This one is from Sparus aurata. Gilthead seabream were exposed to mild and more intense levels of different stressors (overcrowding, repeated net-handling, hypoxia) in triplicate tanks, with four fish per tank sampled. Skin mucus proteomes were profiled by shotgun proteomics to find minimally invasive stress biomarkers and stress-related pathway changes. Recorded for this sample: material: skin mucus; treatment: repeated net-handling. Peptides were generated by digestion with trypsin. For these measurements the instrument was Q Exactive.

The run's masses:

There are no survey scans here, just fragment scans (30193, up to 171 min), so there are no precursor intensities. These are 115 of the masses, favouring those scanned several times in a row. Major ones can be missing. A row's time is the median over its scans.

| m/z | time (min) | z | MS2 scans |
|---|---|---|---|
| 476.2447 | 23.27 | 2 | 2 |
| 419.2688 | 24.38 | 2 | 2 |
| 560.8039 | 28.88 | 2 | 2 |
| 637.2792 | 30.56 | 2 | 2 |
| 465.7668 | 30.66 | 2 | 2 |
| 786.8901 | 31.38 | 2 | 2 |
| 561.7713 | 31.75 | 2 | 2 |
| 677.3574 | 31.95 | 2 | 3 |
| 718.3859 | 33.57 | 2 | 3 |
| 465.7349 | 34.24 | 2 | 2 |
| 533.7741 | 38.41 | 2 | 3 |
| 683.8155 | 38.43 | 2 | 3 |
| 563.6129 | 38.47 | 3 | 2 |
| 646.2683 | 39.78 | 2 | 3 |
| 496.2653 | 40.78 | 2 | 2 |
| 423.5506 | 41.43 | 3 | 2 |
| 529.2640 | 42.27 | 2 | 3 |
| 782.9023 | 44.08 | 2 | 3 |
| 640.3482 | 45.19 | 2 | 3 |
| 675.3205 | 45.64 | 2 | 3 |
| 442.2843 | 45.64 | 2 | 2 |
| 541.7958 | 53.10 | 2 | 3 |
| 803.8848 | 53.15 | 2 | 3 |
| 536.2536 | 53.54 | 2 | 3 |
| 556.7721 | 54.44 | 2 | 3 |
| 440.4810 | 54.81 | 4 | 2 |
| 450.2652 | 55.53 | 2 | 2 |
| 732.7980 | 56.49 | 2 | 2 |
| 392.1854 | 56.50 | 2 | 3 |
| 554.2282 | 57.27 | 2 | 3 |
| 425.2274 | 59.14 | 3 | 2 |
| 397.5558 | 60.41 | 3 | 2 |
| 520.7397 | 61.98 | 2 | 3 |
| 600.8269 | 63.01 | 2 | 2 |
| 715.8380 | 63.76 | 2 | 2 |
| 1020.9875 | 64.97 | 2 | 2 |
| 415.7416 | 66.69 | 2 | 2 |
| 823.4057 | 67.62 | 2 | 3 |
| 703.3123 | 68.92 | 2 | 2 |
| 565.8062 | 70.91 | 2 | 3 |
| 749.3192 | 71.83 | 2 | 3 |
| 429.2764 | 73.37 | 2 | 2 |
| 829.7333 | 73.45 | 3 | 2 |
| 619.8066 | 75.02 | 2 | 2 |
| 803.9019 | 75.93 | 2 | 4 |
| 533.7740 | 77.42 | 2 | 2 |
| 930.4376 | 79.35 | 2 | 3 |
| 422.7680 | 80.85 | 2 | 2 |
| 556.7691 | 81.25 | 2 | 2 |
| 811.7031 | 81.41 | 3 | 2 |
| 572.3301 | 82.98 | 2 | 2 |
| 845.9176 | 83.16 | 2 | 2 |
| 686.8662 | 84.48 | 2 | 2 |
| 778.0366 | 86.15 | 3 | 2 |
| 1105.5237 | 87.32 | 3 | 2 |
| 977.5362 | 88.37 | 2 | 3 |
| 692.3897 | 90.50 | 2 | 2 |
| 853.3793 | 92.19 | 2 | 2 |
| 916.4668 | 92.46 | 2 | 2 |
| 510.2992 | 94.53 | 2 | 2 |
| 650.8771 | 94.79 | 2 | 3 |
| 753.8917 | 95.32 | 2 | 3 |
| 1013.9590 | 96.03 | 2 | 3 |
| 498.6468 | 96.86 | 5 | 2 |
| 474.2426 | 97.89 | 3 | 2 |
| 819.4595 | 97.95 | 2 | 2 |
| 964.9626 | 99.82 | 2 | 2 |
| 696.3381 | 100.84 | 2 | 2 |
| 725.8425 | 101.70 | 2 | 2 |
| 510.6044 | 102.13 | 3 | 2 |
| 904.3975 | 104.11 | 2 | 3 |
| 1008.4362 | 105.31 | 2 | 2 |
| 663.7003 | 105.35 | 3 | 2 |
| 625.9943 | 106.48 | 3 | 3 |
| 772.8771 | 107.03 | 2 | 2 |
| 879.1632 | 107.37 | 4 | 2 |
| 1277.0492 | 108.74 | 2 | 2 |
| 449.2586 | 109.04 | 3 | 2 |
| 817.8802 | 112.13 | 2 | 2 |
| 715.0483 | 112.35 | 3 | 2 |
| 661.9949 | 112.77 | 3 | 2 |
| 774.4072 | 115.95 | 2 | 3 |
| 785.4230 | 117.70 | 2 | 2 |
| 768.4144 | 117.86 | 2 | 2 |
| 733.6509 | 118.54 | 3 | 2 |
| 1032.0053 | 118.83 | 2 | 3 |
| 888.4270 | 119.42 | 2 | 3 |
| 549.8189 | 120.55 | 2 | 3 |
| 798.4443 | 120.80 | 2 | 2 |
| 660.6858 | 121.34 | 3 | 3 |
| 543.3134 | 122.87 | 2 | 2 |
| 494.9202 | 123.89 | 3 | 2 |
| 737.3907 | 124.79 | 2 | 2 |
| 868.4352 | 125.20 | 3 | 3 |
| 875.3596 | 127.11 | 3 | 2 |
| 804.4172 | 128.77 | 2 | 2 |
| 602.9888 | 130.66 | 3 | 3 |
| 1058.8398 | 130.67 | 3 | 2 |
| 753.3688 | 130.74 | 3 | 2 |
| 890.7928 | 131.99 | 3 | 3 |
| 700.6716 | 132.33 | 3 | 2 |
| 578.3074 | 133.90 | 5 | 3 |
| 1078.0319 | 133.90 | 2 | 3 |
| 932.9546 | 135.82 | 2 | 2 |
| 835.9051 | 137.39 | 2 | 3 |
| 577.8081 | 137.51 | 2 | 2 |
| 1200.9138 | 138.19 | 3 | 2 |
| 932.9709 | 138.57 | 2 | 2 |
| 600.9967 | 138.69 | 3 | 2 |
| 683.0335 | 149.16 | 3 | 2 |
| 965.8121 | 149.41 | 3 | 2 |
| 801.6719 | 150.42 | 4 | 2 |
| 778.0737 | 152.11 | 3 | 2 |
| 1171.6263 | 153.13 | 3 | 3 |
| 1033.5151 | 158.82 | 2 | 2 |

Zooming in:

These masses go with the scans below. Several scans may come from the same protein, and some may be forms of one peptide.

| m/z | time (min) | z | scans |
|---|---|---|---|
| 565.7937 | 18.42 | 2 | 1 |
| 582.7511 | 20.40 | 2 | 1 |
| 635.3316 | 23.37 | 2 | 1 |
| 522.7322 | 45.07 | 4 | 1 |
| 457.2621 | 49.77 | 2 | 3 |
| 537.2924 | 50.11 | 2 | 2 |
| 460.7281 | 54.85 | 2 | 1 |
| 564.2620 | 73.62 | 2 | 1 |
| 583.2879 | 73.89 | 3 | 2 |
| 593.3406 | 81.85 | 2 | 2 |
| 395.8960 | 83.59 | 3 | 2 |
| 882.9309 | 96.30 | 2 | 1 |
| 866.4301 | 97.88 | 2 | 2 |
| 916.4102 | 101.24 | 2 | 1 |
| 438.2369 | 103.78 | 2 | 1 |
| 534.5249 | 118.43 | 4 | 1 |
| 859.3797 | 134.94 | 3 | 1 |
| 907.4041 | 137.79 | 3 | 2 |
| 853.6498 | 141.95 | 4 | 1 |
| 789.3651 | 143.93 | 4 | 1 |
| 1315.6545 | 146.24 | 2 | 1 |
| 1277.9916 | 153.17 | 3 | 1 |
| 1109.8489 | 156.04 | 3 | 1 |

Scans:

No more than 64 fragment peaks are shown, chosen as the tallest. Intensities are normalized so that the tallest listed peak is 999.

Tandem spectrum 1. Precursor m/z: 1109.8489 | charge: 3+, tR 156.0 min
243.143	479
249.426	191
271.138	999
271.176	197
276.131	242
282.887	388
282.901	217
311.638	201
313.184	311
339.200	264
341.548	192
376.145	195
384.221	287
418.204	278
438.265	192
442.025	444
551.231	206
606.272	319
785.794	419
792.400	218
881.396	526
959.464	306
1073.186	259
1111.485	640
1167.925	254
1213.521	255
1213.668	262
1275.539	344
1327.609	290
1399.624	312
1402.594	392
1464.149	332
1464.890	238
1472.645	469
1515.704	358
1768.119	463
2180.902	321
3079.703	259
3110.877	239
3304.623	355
Peptide: GAAAIFMMQLDDHLGGSPIQYTEFQNEESK (0.60)
Matched peaks:
606.27: y5
881.40: y7
1111.49: y9
1402.59: y11
1515.70: y12
1472.65: y25²⁺
271.14: b4
384.22: b5
1464.15: y25-NH3²⁺
243.14: a4
339.20: PIQ internal

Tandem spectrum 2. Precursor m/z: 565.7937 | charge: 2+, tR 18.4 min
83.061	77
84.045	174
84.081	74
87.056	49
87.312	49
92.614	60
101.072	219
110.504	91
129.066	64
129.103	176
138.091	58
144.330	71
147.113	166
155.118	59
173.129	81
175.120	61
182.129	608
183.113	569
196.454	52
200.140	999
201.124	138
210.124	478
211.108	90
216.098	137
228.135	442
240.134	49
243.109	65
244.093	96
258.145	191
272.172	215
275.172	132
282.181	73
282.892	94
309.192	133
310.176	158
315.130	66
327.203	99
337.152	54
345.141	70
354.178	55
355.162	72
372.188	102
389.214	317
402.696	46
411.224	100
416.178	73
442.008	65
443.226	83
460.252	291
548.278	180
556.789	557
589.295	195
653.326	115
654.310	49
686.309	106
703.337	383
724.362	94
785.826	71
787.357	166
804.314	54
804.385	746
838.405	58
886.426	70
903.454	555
Peptide: QVVTNEANQK (0.99)
Matched peaks:
147.11: y1
275.17: y2
389.21: y3
460.25: y4
589.30: y5
703.34: y6
804.39: y7
402.70: y7²⁺
903.45: y8
228.14: b2
327.20: b3
129.10: y1-H2O
258.15: y2-NH3
372.19: y3-NH3
443.23: y4-NH3
686.31: y6-NH3
787.36: y7-NH3
886.43: y8-NH3
210.12: b2-H2O
211.11: b2-NH3
309.19: b3-H2O
310.18: b3-NH3
411.22: b4-NH3
653.33: b6-H2O
654.31: b6-NH3
724.36: b7-H2O
838.41: b8-H2O
101.07: a1
200.14: a2
556.79: p-H2O²⁺
173.13: VT-CO internal
183.11: VT-H2O internal
201.12: VT internal
216.10: TN internal
243.11: NQ internal
244.09: NE internal
315.13: NEA internal
345.14: TNE internal
416.18: TNEA internal
84.05: immonium E-H2O
84.08: immonium K-NH3
87.06: immonium N

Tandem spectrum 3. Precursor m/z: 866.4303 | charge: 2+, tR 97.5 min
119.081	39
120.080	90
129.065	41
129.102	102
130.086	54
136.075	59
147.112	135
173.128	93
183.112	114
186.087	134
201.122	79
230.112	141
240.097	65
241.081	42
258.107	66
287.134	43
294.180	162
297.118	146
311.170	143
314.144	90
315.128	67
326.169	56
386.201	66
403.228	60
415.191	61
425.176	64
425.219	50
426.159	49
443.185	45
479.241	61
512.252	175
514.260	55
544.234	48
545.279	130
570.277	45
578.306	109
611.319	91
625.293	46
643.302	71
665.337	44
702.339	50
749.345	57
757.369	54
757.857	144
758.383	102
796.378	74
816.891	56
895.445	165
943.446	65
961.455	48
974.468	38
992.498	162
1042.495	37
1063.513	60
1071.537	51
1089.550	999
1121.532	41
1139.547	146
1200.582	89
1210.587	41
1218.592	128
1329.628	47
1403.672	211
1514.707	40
Peptide: VTQGQEPPHFVSMFK (0.99)
Matched peaks:
147.11: y1
294.18: y2
425.22: y3
512.25: y4
611.32: y5
758.38: y6
895.45: y7
992.50: y8
1089.55: y9
545.28: y9²⁺
1218.59: y10
1403.67: y12
702.34: y12²⁺
816.89: y14²⁺
201.12: b2
386.20: b4
514.26: b5
643.30: b6
974.47: b9
1121.53: b10
129.10: y1-H2O
130.09: y1-NH3
1071.54: y9-H2O
1200.58: y10-H2O
1329.63: y11-NH3
1514.71: y13-NH3
757.37: y13-H2O²⁺
757.86: y13-NH3²⁺
183.11: b2-H2O
311.17: b3-H2O
625.29: b6-H2O
173.13: a2
186.09: QG internal
230.11: TQ internal
240.10: QE-H2O internal
258.11: QE internal
287.13: TQG internal
297.12: GQE-H2O internal
314.14: QGQ internal
315.13: GQE internal
415.19: TQGQ internal
443.19: QGQE internal
479.24: PPHF internal
578.31: PPHFV internal
665.34: PPHFVS internal
120.08: immonium F

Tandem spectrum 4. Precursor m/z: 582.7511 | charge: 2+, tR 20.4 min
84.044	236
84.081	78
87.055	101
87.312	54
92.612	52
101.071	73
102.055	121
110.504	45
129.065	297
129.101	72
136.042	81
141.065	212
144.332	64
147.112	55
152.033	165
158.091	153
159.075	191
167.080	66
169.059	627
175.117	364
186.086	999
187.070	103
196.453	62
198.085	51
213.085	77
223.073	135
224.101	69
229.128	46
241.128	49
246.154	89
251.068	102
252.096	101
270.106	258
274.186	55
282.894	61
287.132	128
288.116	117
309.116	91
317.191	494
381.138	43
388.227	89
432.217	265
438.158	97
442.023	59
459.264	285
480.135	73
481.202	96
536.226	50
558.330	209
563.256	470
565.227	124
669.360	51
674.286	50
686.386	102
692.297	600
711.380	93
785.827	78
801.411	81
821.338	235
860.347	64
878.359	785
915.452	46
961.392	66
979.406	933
Peptide: GQTGEEMDAAR (0.99)
Matched peaks:
175.12: y1
246.15: y2
317.19: y3
432.22: y4
563.26: y5
692.30: y6
821.34: y7
878.36: y8
979.41: y9
186.09: b2
287.13: b3
229.13: y2-NH3
674.29: y6-H2O
860.35: y8-H2O
961.39: y9-H2O
481.20: y9-H2O²⁺
169.06: b2-NH3
270.11: b3-NH3
158.09: a2
141.07: TG-H2O internal
159.08: TG internal
187.07: GE internal
288.12: TGE internal
84.04: immonium E-H2O
101.07: immonium Q
102.06: immonium E

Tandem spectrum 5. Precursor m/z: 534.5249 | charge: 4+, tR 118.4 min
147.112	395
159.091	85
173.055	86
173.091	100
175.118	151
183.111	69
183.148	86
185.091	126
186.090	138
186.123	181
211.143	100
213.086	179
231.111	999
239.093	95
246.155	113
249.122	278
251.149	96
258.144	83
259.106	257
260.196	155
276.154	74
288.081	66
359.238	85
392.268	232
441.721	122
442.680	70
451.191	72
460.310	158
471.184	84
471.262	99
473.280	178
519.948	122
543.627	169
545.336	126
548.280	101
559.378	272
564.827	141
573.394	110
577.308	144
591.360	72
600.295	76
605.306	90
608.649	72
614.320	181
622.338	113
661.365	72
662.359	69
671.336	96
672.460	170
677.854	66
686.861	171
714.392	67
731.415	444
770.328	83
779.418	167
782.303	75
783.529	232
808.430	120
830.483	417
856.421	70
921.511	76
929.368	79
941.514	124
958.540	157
Peptide: EFETAGKEDGLQVWRIEK (0.99)
Matched peaks:
147.11: y1
276.15: y2
545.34: y4
731.42: y5
830.48: y6
958.54: y7
564.83: y9²⁺
622.34: y10²⁺
686.86: y11²⁺
779.42: y13²⁺
519.95: y13³⁺
543.63: y14³⁺
577.31: y15³⁺
258.14: y2-H2O
714.39: y5-NH3
941.51: y7-NH3
471.26: y7-NH3²⁺
677.85: y11-H2O²⁺
259.11: b2-H2O
249.12: a2
159.09: immonium W

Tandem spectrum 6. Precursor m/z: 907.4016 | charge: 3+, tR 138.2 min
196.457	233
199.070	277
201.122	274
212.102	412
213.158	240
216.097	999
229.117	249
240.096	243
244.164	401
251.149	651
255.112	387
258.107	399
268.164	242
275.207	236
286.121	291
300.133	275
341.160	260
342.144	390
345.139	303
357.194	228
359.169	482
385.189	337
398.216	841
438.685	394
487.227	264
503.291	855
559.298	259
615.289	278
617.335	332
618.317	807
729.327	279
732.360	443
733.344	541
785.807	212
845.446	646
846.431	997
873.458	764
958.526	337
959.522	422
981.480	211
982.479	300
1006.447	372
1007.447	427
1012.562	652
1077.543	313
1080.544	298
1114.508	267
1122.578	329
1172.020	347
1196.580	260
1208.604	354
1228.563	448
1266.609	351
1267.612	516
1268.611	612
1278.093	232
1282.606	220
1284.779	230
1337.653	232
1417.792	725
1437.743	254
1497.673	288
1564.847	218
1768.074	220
Peptide: NPFQQNM[+15.9949]LSM[+15.9949]SEC[+57.0215]YILDNGGNKK (0.90)
Matched peaks:
275.21: y2
503.29: y5
617.34: y6
732.36: y7
845.45: y8
958.53: y9
212.10: b2
359.17: b3
487.23: b4
615.29: b5
729.33: b6
341.16: b3-H2O
342.14: b3-NH3

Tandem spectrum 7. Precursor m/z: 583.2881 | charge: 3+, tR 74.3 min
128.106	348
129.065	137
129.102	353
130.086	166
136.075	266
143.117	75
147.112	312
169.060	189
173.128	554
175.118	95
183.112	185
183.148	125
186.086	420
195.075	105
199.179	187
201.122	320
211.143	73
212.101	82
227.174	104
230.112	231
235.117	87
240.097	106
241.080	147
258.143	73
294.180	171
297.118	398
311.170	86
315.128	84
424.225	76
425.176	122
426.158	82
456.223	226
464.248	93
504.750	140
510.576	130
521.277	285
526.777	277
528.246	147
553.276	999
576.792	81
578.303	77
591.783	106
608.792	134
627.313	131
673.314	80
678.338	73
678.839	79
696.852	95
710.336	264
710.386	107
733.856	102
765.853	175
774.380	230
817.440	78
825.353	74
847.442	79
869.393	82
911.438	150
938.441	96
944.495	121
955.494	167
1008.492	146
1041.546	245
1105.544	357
Compared with scan 3, this peptide measures about 16.00 Da heavier. Shared peaks include scan 3's b2, y1 and y2. Moved by the same mass: scan 3's y4 to 528.25, y5 to 627.31, y6 to 774.38, y7 to 911.44, y8 to 1008.49.
Peptide: VTQGQEPPHFVSM[+15.9949]FK (0.99)
Matched peaks:
147.11: y1
294.18: y2
528.25: y4
627.31: y5
774.38: y6
911.44: y7
456.22: y7²⁺
1008.49: y8
504.75: y8²⁺
1105.54: y9
553.28: y9²⁺
710.34: y12²⁺
201.12: b2
129.10: y1-H2O
130.09: y1-NH3
464.25: y4-CH4SO
710.39: y6-CH4SO
847.44: y7-CH4SO
424.23: y7-CH4SO²⁺
944.50: y8-CH4SO
1041.55: y9-CH4SO
521.28: y9-CH4SO²⁺
608.79: y10-H2O²⁺
673.31: y11-NH3²⁺
678.34: y12-CH4SO²⁺
765.85: y13-NH3²⁺
183.11: b2-H2O
311.17: b3-H2O
173.13: a2
186.09: QG internal
212.10: TQ-H2O internal
230.11: TQ internal
235.12: PH internal
297.12: GQE-H2O internal
315.13: GQE internal
578.30: PPHFV internal
678.84: y12-CH4SO²⁺ iso1

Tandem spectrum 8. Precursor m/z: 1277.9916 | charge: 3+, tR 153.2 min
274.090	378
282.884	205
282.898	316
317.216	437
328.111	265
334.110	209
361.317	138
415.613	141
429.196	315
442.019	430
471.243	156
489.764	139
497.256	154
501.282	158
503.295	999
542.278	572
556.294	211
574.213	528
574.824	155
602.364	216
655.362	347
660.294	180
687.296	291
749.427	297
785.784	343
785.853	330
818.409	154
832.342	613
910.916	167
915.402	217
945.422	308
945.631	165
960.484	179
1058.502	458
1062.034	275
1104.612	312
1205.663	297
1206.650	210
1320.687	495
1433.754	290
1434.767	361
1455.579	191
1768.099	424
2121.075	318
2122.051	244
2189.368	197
Peptide: LIAEEVPGEFTQGDLLPDDVM[+15.9949]ILDTGAQVFVWIGK (0.90)
Matched peaks:
317.22: y3
503.30: y4
602.36: y5
749.43: y6
1104.61: y10
1205.66: y11
1320.69: y12
556.29: b5
655.36: b6
328.11: PDD internal
429.20: AEEV internal
574.21: PDDVM[+15.9949] internal
660.29: PGEFTQ internal
687.30: PDDVM[+15.9949]I internal

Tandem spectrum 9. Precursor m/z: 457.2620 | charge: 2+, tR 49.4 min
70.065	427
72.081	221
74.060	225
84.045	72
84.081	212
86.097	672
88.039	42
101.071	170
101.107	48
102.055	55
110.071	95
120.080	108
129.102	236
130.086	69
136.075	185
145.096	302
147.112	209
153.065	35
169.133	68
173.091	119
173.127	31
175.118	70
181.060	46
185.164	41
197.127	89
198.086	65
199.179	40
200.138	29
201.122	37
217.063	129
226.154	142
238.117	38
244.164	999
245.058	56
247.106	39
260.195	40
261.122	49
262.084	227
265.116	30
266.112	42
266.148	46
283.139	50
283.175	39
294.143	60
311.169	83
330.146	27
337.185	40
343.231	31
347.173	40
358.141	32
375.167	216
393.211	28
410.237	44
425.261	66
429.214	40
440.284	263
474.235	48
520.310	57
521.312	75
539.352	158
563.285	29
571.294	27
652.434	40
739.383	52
Peptide: M[+15.9949]NIVPVPK (0.99)
Matched peaks:
147.11: y1
244.16: y2
343.23: y3
440.28: y4
539.35: y5
652.43: y6
262.08: b2
375.17: b3
474.24: b4
129.10: y1-H2O
130.09: y1-NH3
226.15: y2-H2O
198.09: b2-CH4SO
245.06: b2-NH3
311.17: b3-CH4SO
358.14: b3-NH3
410.24: b4-CH4SO
347.17: a3
425.26: p-CH4SO²⁺
169.13: VP-CO internal
197.13: VP internal
70.07: immonium P
72.08: immonium V
84.08: immonium K-NH3
86.10: immonium L/I
101.11: immonium K

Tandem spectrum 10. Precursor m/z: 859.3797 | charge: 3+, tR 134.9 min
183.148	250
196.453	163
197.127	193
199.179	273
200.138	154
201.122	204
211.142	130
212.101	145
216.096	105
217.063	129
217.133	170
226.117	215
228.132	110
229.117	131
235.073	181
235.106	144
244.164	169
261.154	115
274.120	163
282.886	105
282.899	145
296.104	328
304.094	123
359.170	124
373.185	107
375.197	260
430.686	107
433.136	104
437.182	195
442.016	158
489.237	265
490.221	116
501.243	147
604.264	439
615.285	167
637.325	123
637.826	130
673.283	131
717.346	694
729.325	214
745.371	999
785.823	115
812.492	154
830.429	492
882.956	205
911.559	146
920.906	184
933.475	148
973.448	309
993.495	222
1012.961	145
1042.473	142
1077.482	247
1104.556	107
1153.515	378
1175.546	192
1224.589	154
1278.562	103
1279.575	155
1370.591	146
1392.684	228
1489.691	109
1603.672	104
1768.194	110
Compared with scan 6, the neutral mass is about 144.07 Da lighter. The peaks in common include scan 6's b2, b3, b5 and b6.
Peptide: NPFQQNMLSM[+15.9949]SEC[+57.0215]YILDNGGNK (0.99)
Matched peaks:
261.15: y2
375.20: y4
489.24: y5
604.26: y6
717.35: y7
830.43: y8
993.50: y9
1153.52: y10
1603.67: y14
212.10: b2
359.17: b3
615.29: b5
729.33: b6
973.45: b8
1042.47: b9-H2O
373.19: PFQ internal
437.18: C[+57.0215]YI internal
501.24: PFQQ internal

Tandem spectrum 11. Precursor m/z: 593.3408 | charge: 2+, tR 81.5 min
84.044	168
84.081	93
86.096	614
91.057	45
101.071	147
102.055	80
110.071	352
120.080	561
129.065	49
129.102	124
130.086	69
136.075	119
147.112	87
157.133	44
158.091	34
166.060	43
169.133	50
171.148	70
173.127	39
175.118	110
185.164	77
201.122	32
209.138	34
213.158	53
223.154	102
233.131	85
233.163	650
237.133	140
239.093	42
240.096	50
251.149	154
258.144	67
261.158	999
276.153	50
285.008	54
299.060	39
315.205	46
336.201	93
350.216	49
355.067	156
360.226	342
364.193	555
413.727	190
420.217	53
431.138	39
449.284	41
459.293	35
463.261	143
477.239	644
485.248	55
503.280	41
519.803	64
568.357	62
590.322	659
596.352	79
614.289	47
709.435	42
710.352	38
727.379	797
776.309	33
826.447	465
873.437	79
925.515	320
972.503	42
Peptide: FLVVHLGGTSR (0.99)
Matched peaks:
175.12: y1
420.22: y4
477.24: y5
590.32: y6
727.38: y7
364.19: y7²⁺
826.45: y8
413.73: y8²⁺
925.52: y9
463.26: y9²⁺
519.80: y10²⁺
261.16: b2
360.23: b3
459.29: b4
596.35: b5
709.44: b6
158.09: y1-NH3
710.35: y7-NH3
233.16: a2
568.36: a5
185.16: LV-CO internal
209.14: VH-CO internal
213.16: LV internal
223.15: HL-CO internal
237.13: VH internal
251.15: HL internal
336.20: VVH internal
350.22: VHL internal
449.28: LVVH internal
86.10: immonium L/I
110.07: immonium H
120.08: immonium F

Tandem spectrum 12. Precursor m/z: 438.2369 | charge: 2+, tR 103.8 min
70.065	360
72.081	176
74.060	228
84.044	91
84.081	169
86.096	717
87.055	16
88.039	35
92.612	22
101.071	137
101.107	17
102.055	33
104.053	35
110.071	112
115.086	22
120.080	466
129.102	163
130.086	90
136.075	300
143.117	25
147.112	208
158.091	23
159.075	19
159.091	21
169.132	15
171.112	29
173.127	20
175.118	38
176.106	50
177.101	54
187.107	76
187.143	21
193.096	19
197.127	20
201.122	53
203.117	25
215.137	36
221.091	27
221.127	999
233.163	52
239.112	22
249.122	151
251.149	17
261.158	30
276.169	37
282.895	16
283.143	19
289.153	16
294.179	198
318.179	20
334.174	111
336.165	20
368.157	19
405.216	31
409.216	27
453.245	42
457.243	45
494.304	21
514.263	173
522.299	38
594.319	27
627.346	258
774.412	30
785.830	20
Peptide: TFLGYFK (0.99)
Matched peaks:
147.11: y1
294.18: y2
457.24: y3
514.26: y4
627.35: y5
774.41: y6
249.12: b2
129.10: y1-H2O
130.09: y1-NH3
276.17: y2-H2O
74.06: a1
221.13: a2
143.12: LG-CO internal
171.11: LG internal
193.10: GY-CO internal
221.09: GY internal
233.16: FL-CO internal
261.16: FL internal
318.18: FLG internal
334.17: LGY internal
368.16: GYF internal
84.08: immonium K-NH3
86.10: immonium L/I
101.11: immonium K
120.08: immonium F
136.08: immonium Y

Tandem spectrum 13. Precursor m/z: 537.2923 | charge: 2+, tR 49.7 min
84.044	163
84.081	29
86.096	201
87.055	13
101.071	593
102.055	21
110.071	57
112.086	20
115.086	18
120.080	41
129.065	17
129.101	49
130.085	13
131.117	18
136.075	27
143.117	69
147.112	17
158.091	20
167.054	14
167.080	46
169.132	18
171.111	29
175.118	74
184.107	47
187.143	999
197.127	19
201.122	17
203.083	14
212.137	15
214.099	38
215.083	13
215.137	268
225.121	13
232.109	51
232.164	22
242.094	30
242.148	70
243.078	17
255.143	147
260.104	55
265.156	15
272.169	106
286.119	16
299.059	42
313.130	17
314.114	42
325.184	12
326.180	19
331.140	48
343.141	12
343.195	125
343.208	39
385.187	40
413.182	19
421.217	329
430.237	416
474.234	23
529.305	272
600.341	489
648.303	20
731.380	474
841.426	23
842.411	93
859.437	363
Peptide: TLQMAVSAPR (0.99)
Matched peaks:
175.12: y1
272.17: y2
343.21: y3
430.24: y4
529.31: y5
265.16: y5²⁺
600.34: y6
859.44: y8
215.14: b2
343.20: b3
474.23: b4
158.09: y1-NH3
255.14: y2-NH3
326.18: y3-NH3
841.43: y8-H2O
842.41: y8-NH3
421.22: y8-H2O²⁺
197.13: b2-H2O
325.18: b3-H2O
187.14: a2
143.12: AV-CO internal
171.11: AV internal
203.08: MA internal
232.11: QM-CO internal
242.15: LQ internal
260.10: QM internal
331.14: QMA internal
84.04: immonium Q-NH3
86.10: immonium L/I
101.07: immonium Q
112.09: immonium R-NH3

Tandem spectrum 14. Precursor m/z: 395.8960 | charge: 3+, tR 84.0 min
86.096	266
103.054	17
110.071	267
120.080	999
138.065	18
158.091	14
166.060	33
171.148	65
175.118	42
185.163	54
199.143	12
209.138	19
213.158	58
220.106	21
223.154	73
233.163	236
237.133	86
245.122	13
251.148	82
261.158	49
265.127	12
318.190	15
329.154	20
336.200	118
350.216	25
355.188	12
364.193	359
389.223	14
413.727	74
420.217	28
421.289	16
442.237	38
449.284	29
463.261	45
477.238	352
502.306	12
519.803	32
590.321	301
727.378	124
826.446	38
The same neutral mass as scan 11, in a different charge state, but 3 min later. Recurring here: scan 11's y5, y6, y7, y7²⁺, y8, y8²⁺, y9²⁺ and y10²⁺.
Peptide: FLVVHLGGTSR (0.99)
Matched peaks:
175.12: y1
420.22: y4
477.24: y5
590.32: y6
727.38: y7
364.19: y7²⁺
826.45: y8
413.73: y8²⁺
463.26: y9²⁺
519.80: y10²⁺
261.16: b2
158.09: y1-NH3
245.12: y2-NH3
355.19: y7-H2O²⁺
233.16: a2
171.15: VV-CO internal
185.16: LV-CO internal
199.14: VV internal
209.14: VH-CO internal
213.16: LV internal
223.15: HL-CO internal
237.13: VH internal
251.15: HL internal
336.20: VVH internal
350.22: VHL internal
449.28: LVVH internal
86.10: immonium L/I
110.07: immonium H
120.08: immonium F

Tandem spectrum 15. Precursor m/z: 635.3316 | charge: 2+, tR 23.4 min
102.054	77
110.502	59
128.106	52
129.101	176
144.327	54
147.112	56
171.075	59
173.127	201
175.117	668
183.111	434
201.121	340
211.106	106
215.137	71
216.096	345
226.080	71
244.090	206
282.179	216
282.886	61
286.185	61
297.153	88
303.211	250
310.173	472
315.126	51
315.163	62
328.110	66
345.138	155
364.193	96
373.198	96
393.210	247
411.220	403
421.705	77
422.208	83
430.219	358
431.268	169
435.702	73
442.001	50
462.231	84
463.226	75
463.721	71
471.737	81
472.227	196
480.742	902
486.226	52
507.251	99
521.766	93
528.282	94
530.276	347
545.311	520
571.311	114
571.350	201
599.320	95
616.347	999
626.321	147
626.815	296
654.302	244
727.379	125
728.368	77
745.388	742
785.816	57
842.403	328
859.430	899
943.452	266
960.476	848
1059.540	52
Peptide: [-17.0265]-QVVTNEANQKR (0.99)
Matched peaks:
175.12: y1
303.21: y2
431.27: y3
545.31: y4
616.35: y5
745.39: y6
373.20: y6²⁺
859.43: y7
430.22: y7²⁺
960.48: y8
480.74: y8²⁺
1059.54: y9
530.28: y9²⁺
211.11: b2
310.17: b3
411.22: b4
654.30: b6
286.19: y2-NH3
528.28: y4-NH3
599.32: y5-NH3
727.38: y6-H2O
728.37: y6-NH3
364.19: y6-H2O²⁺
842.40: y7-NH3
421.71: y7-NH3²⁺
943.45: y8-NH3
471.74: y8-H2O²⁺
472.23: y8-NH3²⁺
521.77: y9-NH3²⁺
393.21: b4-H2O
507.25: b5-H2O
183.11: a2
282.18: a3
626.32: p-H2O²⁺
626.82: p-NH3²⁺
173.13: VT-CO internal
201.12: VT internal
216.10: TN internal
226.08: NE-H2O internal
244.09: NE internal
297.15: VTN-H2O internal
315.13: NEA internal
315.16: VTN internal
345.14: TNE internal
102.05: immonium E
422.21: y7-NH3²⁺ iso1

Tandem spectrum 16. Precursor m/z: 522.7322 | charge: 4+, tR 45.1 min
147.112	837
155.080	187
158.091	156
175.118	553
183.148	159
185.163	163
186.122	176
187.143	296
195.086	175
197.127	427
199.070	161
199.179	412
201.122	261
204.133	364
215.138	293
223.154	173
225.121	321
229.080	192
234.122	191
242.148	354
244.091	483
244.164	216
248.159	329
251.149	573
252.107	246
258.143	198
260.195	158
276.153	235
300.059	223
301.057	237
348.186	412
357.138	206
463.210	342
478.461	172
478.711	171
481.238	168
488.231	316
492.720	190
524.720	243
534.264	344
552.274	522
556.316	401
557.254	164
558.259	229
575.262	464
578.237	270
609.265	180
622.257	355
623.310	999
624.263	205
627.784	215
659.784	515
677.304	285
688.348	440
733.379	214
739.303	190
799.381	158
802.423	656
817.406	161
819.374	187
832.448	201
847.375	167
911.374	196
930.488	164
Peptide: LHETAAM[+15.9949]AAQHSM[+15.9949]VDDGSGK (0.99)
Matched peaks:
147.11: y1
204.13: y2
348.19: y4
463.21: y5
578.24: y6
677.30: y7
911.37: y9
524.72: y10²⁺
624.26: y12²⁺
659.78: y13²⁺
251.15: b2
481.24: b4
552.27: b5
623.31: b6
186.12: y2-H2O
847.38: y9-CH4SO
492.72: y10-CH4SO²⁺
627.78: y13-CH4SO²⁺
534.26: b5-H2O
223.15: a2

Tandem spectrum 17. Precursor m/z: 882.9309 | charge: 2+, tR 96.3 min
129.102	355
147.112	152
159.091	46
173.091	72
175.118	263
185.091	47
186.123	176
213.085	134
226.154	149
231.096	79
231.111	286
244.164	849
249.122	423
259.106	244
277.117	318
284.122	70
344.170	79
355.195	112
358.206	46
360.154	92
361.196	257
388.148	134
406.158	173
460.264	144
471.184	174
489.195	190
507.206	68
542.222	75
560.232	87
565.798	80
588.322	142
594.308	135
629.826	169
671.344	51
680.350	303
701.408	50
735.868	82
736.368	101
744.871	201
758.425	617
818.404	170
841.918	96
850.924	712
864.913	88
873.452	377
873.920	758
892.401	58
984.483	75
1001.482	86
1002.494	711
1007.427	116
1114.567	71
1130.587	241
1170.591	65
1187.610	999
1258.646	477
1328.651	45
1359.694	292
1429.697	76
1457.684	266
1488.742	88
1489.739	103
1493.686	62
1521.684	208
Compared with scan 5, this peptide measures about 370.22 Da lighter. Shifted by that mass, divided by the ion's charge: that scan's y4 to 175.12 (y1 here), y5 to 361.20 (y2 here), y6 to 460.26 (y3 here), y7 to 588.32 (y4 here), y13²⁺ to 594.31 (y10²⁺ here).
Peptide: EFETAGKEDGLQVWR (0.99)
Matched peaks:
175.12: y1
361.20: y2
460.26: y3
588.32: y4
701.41: y5
758.43: y6
873.45: y7
1002.49: y8
1130.59: y9
565.80: y9²⁺
1187.61: y10
594.31: y10²⁺
1258.65: y11
629.83: y11²⁺
1359.69: y12
680.35: y12²⁺
1488.74: y13
744.87: y13²⁺
818.40: y14²⁺
277.12: b2
406.16: b3
507.21: b4
892.40: b8
1007.43: b9
344.17: y2-NH3
984.48: y8-H2O
1170.59: y10-NH3
671.34: y12-H2O²⁺
735.87: y13-H2O²⁺
259.11: b2-H2O
388.15: b3-H2O
489.20: b4-H2O
560.23: b5-H2O
249.12: a2
873.92: p-H2O²⁺
173.09: TA internal
186.12: GK internal
213.09: ET-H2O internal
231.10: ET internal
358.21: TAGK internal
159.09: immonium W
736.37: y13-H2O²⁺ iso1
1489.74: y13 iso1

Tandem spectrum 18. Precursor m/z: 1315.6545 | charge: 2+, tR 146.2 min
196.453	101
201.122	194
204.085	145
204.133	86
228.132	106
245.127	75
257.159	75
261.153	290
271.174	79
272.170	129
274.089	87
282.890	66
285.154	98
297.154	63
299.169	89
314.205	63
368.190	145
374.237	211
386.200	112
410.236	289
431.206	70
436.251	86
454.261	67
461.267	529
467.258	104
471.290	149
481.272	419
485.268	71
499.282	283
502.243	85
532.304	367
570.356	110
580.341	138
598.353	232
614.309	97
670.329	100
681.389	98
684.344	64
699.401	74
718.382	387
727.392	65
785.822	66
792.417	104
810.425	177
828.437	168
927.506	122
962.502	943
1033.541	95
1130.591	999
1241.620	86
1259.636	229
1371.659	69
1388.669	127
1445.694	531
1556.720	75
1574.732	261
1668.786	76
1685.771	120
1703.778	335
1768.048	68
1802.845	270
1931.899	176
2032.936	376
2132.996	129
Peptide: SLLGGAVTEVEEGEEPAPFWASLGGK (0.99)
Matched peaks:
204.13: y2
261.15: y3
374.24: y4
461.27: y5
532.30: y6
718.38: y7
962.50: y9
1033.54: y10
1130.59: y11
1259.64: y12
1388.67: y13
1445.69: y14
1574.73: y15
1703.78: y16
1802.85: y17
1931.90: y18
2032.94: y19
201.12: b2
314.21: b3
499.28: b6
598.35: b7
699.40: b8
828.44: b9
927.51: b10
1371.66: b14
1668.79: b17
1241.62: y12-H2O
1556.72: y15-H2O
1685.77: y16-H2O
410.24: b5-H2O
481.27: b6-H2O
580.34: b7-H2O
681.39: b8-H2O
810.43: b9-H2O
471.29: a6
570.36: a7
228.13: LGG internal
245.13: PF internal
285.15: GGAV internal
299.17: LGGA internal
431.21: PFW internal
502.24: APFW internal
670.33: PAPFWA internal

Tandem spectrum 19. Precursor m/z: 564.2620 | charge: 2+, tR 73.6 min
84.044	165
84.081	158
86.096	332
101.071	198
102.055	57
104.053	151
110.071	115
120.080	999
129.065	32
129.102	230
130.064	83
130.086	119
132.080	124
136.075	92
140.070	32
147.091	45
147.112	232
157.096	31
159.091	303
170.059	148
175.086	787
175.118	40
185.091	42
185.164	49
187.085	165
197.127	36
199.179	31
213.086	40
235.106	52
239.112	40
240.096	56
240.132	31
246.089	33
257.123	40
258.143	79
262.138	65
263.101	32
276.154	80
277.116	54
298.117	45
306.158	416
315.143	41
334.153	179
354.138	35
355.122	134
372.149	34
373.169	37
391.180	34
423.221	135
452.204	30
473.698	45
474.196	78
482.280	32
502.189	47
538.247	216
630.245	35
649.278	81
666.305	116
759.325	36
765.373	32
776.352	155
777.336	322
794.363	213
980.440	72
Peptide: FWQQDFEK (0.99)
Matched peaks:
147.11: y1
276.15: y2
423.22: y3
538.25: y4
666.31: y5
794.36: y6
980.44: y7
334.15: b2
129.10: y1-H2O
130.09: y1-NH3
258.14: y2-H2O
649.28: y5-NH3
776.35: y6-H2O
777.34: y6-NH3
306.16: a2
235.11: DF-CO internal
257.12: QQ internal
263.10: DF internal
277.12: FE internal
315.14: WQ internal
372.15: QQD internal
84.04: immonium E-H2O
84.08: immonium K-NH3
101.07: immonium Q
102.06: immonium E
120.08: immonium F
159.09: immonium W

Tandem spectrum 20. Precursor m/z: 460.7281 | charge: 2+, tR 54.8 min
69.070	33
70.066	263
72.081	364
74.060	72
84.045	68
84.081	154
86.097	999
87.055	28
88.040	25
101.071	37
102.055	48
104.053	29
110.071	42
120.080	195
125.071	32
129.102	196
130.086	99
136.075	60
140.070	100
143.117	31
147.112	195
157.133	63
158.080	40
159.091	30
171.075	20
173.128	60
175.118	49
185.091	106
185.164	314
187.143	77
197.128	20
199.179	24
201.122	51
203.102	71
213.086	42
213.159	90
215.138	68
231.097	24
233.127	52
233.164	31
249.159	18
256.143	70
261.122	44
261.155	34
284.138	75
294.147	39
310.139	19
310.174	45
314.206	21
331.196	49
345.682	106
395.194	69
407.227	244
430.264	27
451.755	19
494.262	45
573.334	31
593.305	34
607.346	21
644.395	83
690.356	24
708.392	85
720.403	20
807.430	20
Peptide: ETPWPYK (0.99)
Matched peaks:
147.11: y1
310.17: y2
407.23: y3
593.31: y4
690.36: y5
345.68: y5²⁺
231.10: b2
129.10: y1-H2O
130.09: y1-NH3
213.09: b2-H2O
310.14: b3-H2O
102.06: a1
203.10: a2
70.07: immonium P
74.06: immonium T
84.05: immonium E-H2O
84.08: immonium K-NH3
136.08: immonium Y
159.09: immonium W

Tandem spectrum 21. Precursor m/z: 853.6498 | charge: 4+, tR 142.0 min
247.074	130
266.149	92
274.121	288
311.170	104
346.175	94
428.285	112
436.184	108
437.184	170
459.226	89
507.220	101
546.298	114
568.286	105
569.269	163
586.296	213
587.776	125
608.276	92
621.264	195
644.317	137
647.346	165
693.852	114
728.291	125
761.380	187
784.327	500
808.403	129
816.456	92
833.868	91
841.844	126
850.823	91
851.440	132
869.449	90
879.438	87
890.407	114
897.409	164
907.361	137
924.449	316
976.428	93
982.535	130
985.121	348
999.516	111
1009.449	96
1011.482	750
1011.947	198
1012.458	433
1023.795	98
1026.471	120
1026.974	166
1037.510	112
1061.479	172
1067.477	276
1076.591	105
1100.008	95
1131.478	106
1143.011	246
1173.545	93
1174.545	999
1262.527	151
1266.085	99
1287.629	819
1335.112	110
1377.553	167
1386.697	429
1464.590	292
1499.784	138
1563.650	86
Peptide: VLMDPSTHGQFFGGDC[+57.0215]YLVLYSYNTGGREK (0.90)
Matched peaks:
546.30: y5
647.35: y6
924.45: y8
1011.48: y9
1174.55: y10
587.78: y10²⁺
1287.63: y11
644.32: y11²⁺
1386.70: y12
693.85: y12²⁺
1499.78: y13
1026.47: y18²⁺
1100.01: y19²⁺
1173.55: y20²⁺
1266.09: y22²⁺
985.12: y26³⁺
459.23: b4
247.07: MD internal
436.18: YNTG internal
437.18: C[+57.0215]YL internal
608.28: PSTHGQ internal
1026.97: y18²⁺ iso1

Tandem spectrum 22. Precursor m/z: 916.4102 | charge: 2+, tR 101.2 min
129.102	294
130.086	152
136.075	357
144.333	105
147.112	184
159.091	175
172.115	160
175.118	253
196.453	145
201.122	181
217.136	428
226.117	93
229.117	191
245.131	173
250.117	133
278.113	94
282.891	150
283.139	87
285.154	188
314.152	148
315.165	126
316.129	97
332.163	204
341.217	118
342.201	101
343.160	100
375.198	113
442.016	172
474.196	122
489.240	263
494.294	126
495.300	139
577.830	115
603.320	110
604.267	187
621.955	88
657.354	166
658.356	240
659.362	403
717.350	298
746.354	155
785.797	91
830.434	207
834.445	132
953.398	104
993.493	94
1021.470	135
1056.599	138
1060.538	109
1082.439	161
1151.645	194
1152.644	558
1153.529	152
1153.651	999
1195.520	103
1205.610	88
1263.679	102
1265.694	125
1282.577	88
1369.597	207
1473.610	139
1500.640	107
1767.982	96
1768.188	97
Against scan 10, the neutral mass is about 744.31 Da lighter. Recurring here: that scan's y4, y5, y6, y7, y8, y9 and y10.
Peptide: MLSMSEC[+57.0215]YILDNGGNK (0.99)
Matched peaks:
147.11: y1
375.20: y4
489.24: y5
604.27: y6
717.35: y7
830.43: y8
993.49: y9
1153.53: y10
1282.58: y11
1369.60: y12
1500.64: y13
245.13: b2
332.16: b3
129.10: y1-H2O
130.09: y1-NH3
314.15: b3-H2O
217.14: a2
342.20: ILD internal
343.16: LDN internal
136.08: immonium Y

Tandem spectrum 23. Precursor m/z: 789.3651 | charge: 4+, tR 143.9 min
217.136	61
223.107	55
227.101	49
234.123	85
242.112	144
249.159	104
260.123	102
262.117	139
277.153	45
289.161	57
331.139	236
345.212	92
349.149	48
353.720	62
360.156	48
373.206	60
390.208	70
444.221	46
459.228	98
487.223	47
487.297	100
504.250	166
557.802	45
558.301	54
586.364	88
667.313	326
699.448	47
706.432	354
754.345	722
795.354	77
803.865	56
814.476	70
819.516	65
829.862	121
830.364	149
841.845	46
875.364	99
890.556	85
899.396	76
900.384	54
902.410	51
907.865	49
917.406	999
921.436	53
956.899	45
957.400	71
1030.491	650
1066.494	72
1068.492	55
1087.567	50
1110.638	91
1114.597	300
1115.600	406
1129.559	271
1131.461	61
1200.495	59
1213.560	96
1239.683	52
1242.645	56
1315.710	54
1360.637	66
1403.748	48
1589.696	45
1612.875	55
Compared with scan 21, the neutral mass is about 257.14 Da lighter. Shared peaks include that scan's b4. Moved by the same mass: that scan's y5 to 289.16 (y3 here), y6 to 390.21 (y4 here), y8 to 667.31 (y6 here), y9 to 754.35 (y7 here), y10 to 917.41 (y8 here).
Peptide: VLMDPSTHGQFFGGDC[+57.0215]YLVLYSYNTGGR (0.99)
Matched peaks:
289.16: y3
390.21: y4
504.25: y5
667.31: y6
754.35: y7
917.41: y8
1030.49: y9
1129.56: y10
1242.65: y11
459.23: b4
1066.49: b10
1213.56: b11
1360.64: b12
1589.70: b15
795.35: b15²⁺
875.36: b16²⁺
956.90: b17²⁺
487.22: y5-NH3
900.38: y8-NH3
249.16: YL-CO internal
262.12: FGG internal
277.15: YL internal
360.16: LMD internal
957.40: b17²⁺ iso1
Likely co-fragmented peptide: TTGIVLDSGDGVSHTVPIYEGYALPHAILR/4 at m/z 788.67, with b3 260.12, b4 373.21, y6 706.43, y7 819.52, y8 890.56, y10 1110.64, y11 1239.68, y14 1612.88

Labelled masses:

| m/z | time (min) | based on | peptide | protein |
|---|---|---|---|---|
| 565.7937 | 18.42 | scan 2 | QVVTNEANQK | scinla |
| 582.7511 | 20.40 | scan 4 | GQTGEEMDAAR | scinla |
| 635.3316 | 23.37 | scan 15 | [-17.0265]-QVVTNEANQKR | scinla |
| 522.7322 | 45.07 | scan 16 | LHETAAM[+15.9949]AAQHSM[+15.9949]VDDGSGK | scinla |
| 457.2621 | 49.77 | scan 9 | M[+15.9949]NIVPVPK | scinla |
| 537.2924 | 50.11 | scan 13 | TLQMAVSAPR | scinla |
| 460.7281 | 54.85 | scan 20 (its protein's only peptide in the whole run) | ETPWPYK | HD domain-containing protein (A0A671W5L0) (rests on one peptide) |
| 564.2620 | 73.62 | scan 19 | FWQQDFEK | scinla |
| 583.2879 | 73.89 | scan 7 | VTQGQEPPHFVSM[+15.9949]FK | scinla |
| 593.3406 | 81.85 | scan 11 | FLVVHLGGTSR | scinla |
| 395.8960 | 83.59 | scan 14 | FLVVHLGGTSR | scinla |
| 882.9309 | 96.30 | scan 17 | EFETAGKEDGLQVWR | scinla |
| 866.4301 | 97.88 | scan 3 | VTQGQEPPHFVSMFK | scinla |
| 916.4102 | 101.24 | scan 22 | MLSMSEC[+57.0215]YILDNGGNK | scinla |
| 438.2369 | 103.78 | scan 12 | TFLGYFK | scinla |
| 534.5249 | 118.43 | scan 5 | EFETAGKEDGLQVWRIEK | scinla |
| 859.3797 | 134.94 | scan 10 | NPFQQNMLSM[+15.9949]SEC[+57.0215]YILDNGGNK | scinla |
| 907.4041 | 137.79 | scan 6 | NPFQQNM[+15.9949]LSM[+15.9949]SEC[+57.0215]YILDNGGNKK | scinla |
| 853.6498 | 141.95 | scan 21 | VLMDPSTHGQFFGGDC[+57.0215]YLVLYSYNTGGREK | scinla |
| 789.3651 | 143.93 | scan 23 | VLMDPSTHGQFFGGDC[+57.0215]YLVLYSYNTGGR | scinla |
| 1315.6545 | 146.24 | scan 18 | SLLGGAVTEVEEGEEPAPFWASLGGK | scinla |
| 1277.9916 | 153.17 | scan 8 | LIAEEVPGEFTQGDLLPDDVM[+15.9949]ILDTGAQVFVWIGK | scinla |
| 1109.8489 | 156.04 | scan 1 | GAAAIFMMQLDDHLGGSPIQYTEFQNEESK (uncertain) | scinla, if the peptide is right |

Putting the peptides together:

- Scans 2, 3, 4, 5, 6, 7, 8, 9, 10, 11, 12, 13, 14, 15, 16, 17, 18, 19, 21, 22 and 23: 19 peptides of Scinderin like a (scinla, A0A671V0U3). These scans cover residues 6-31, 99-105, 121-131, 248-270, 355-374, 386-415, 454-468, 471-481, 537-547, 551-576, 584-593, 604-638 and 691-698 of its 716 residues. Scan 1 may belong here too.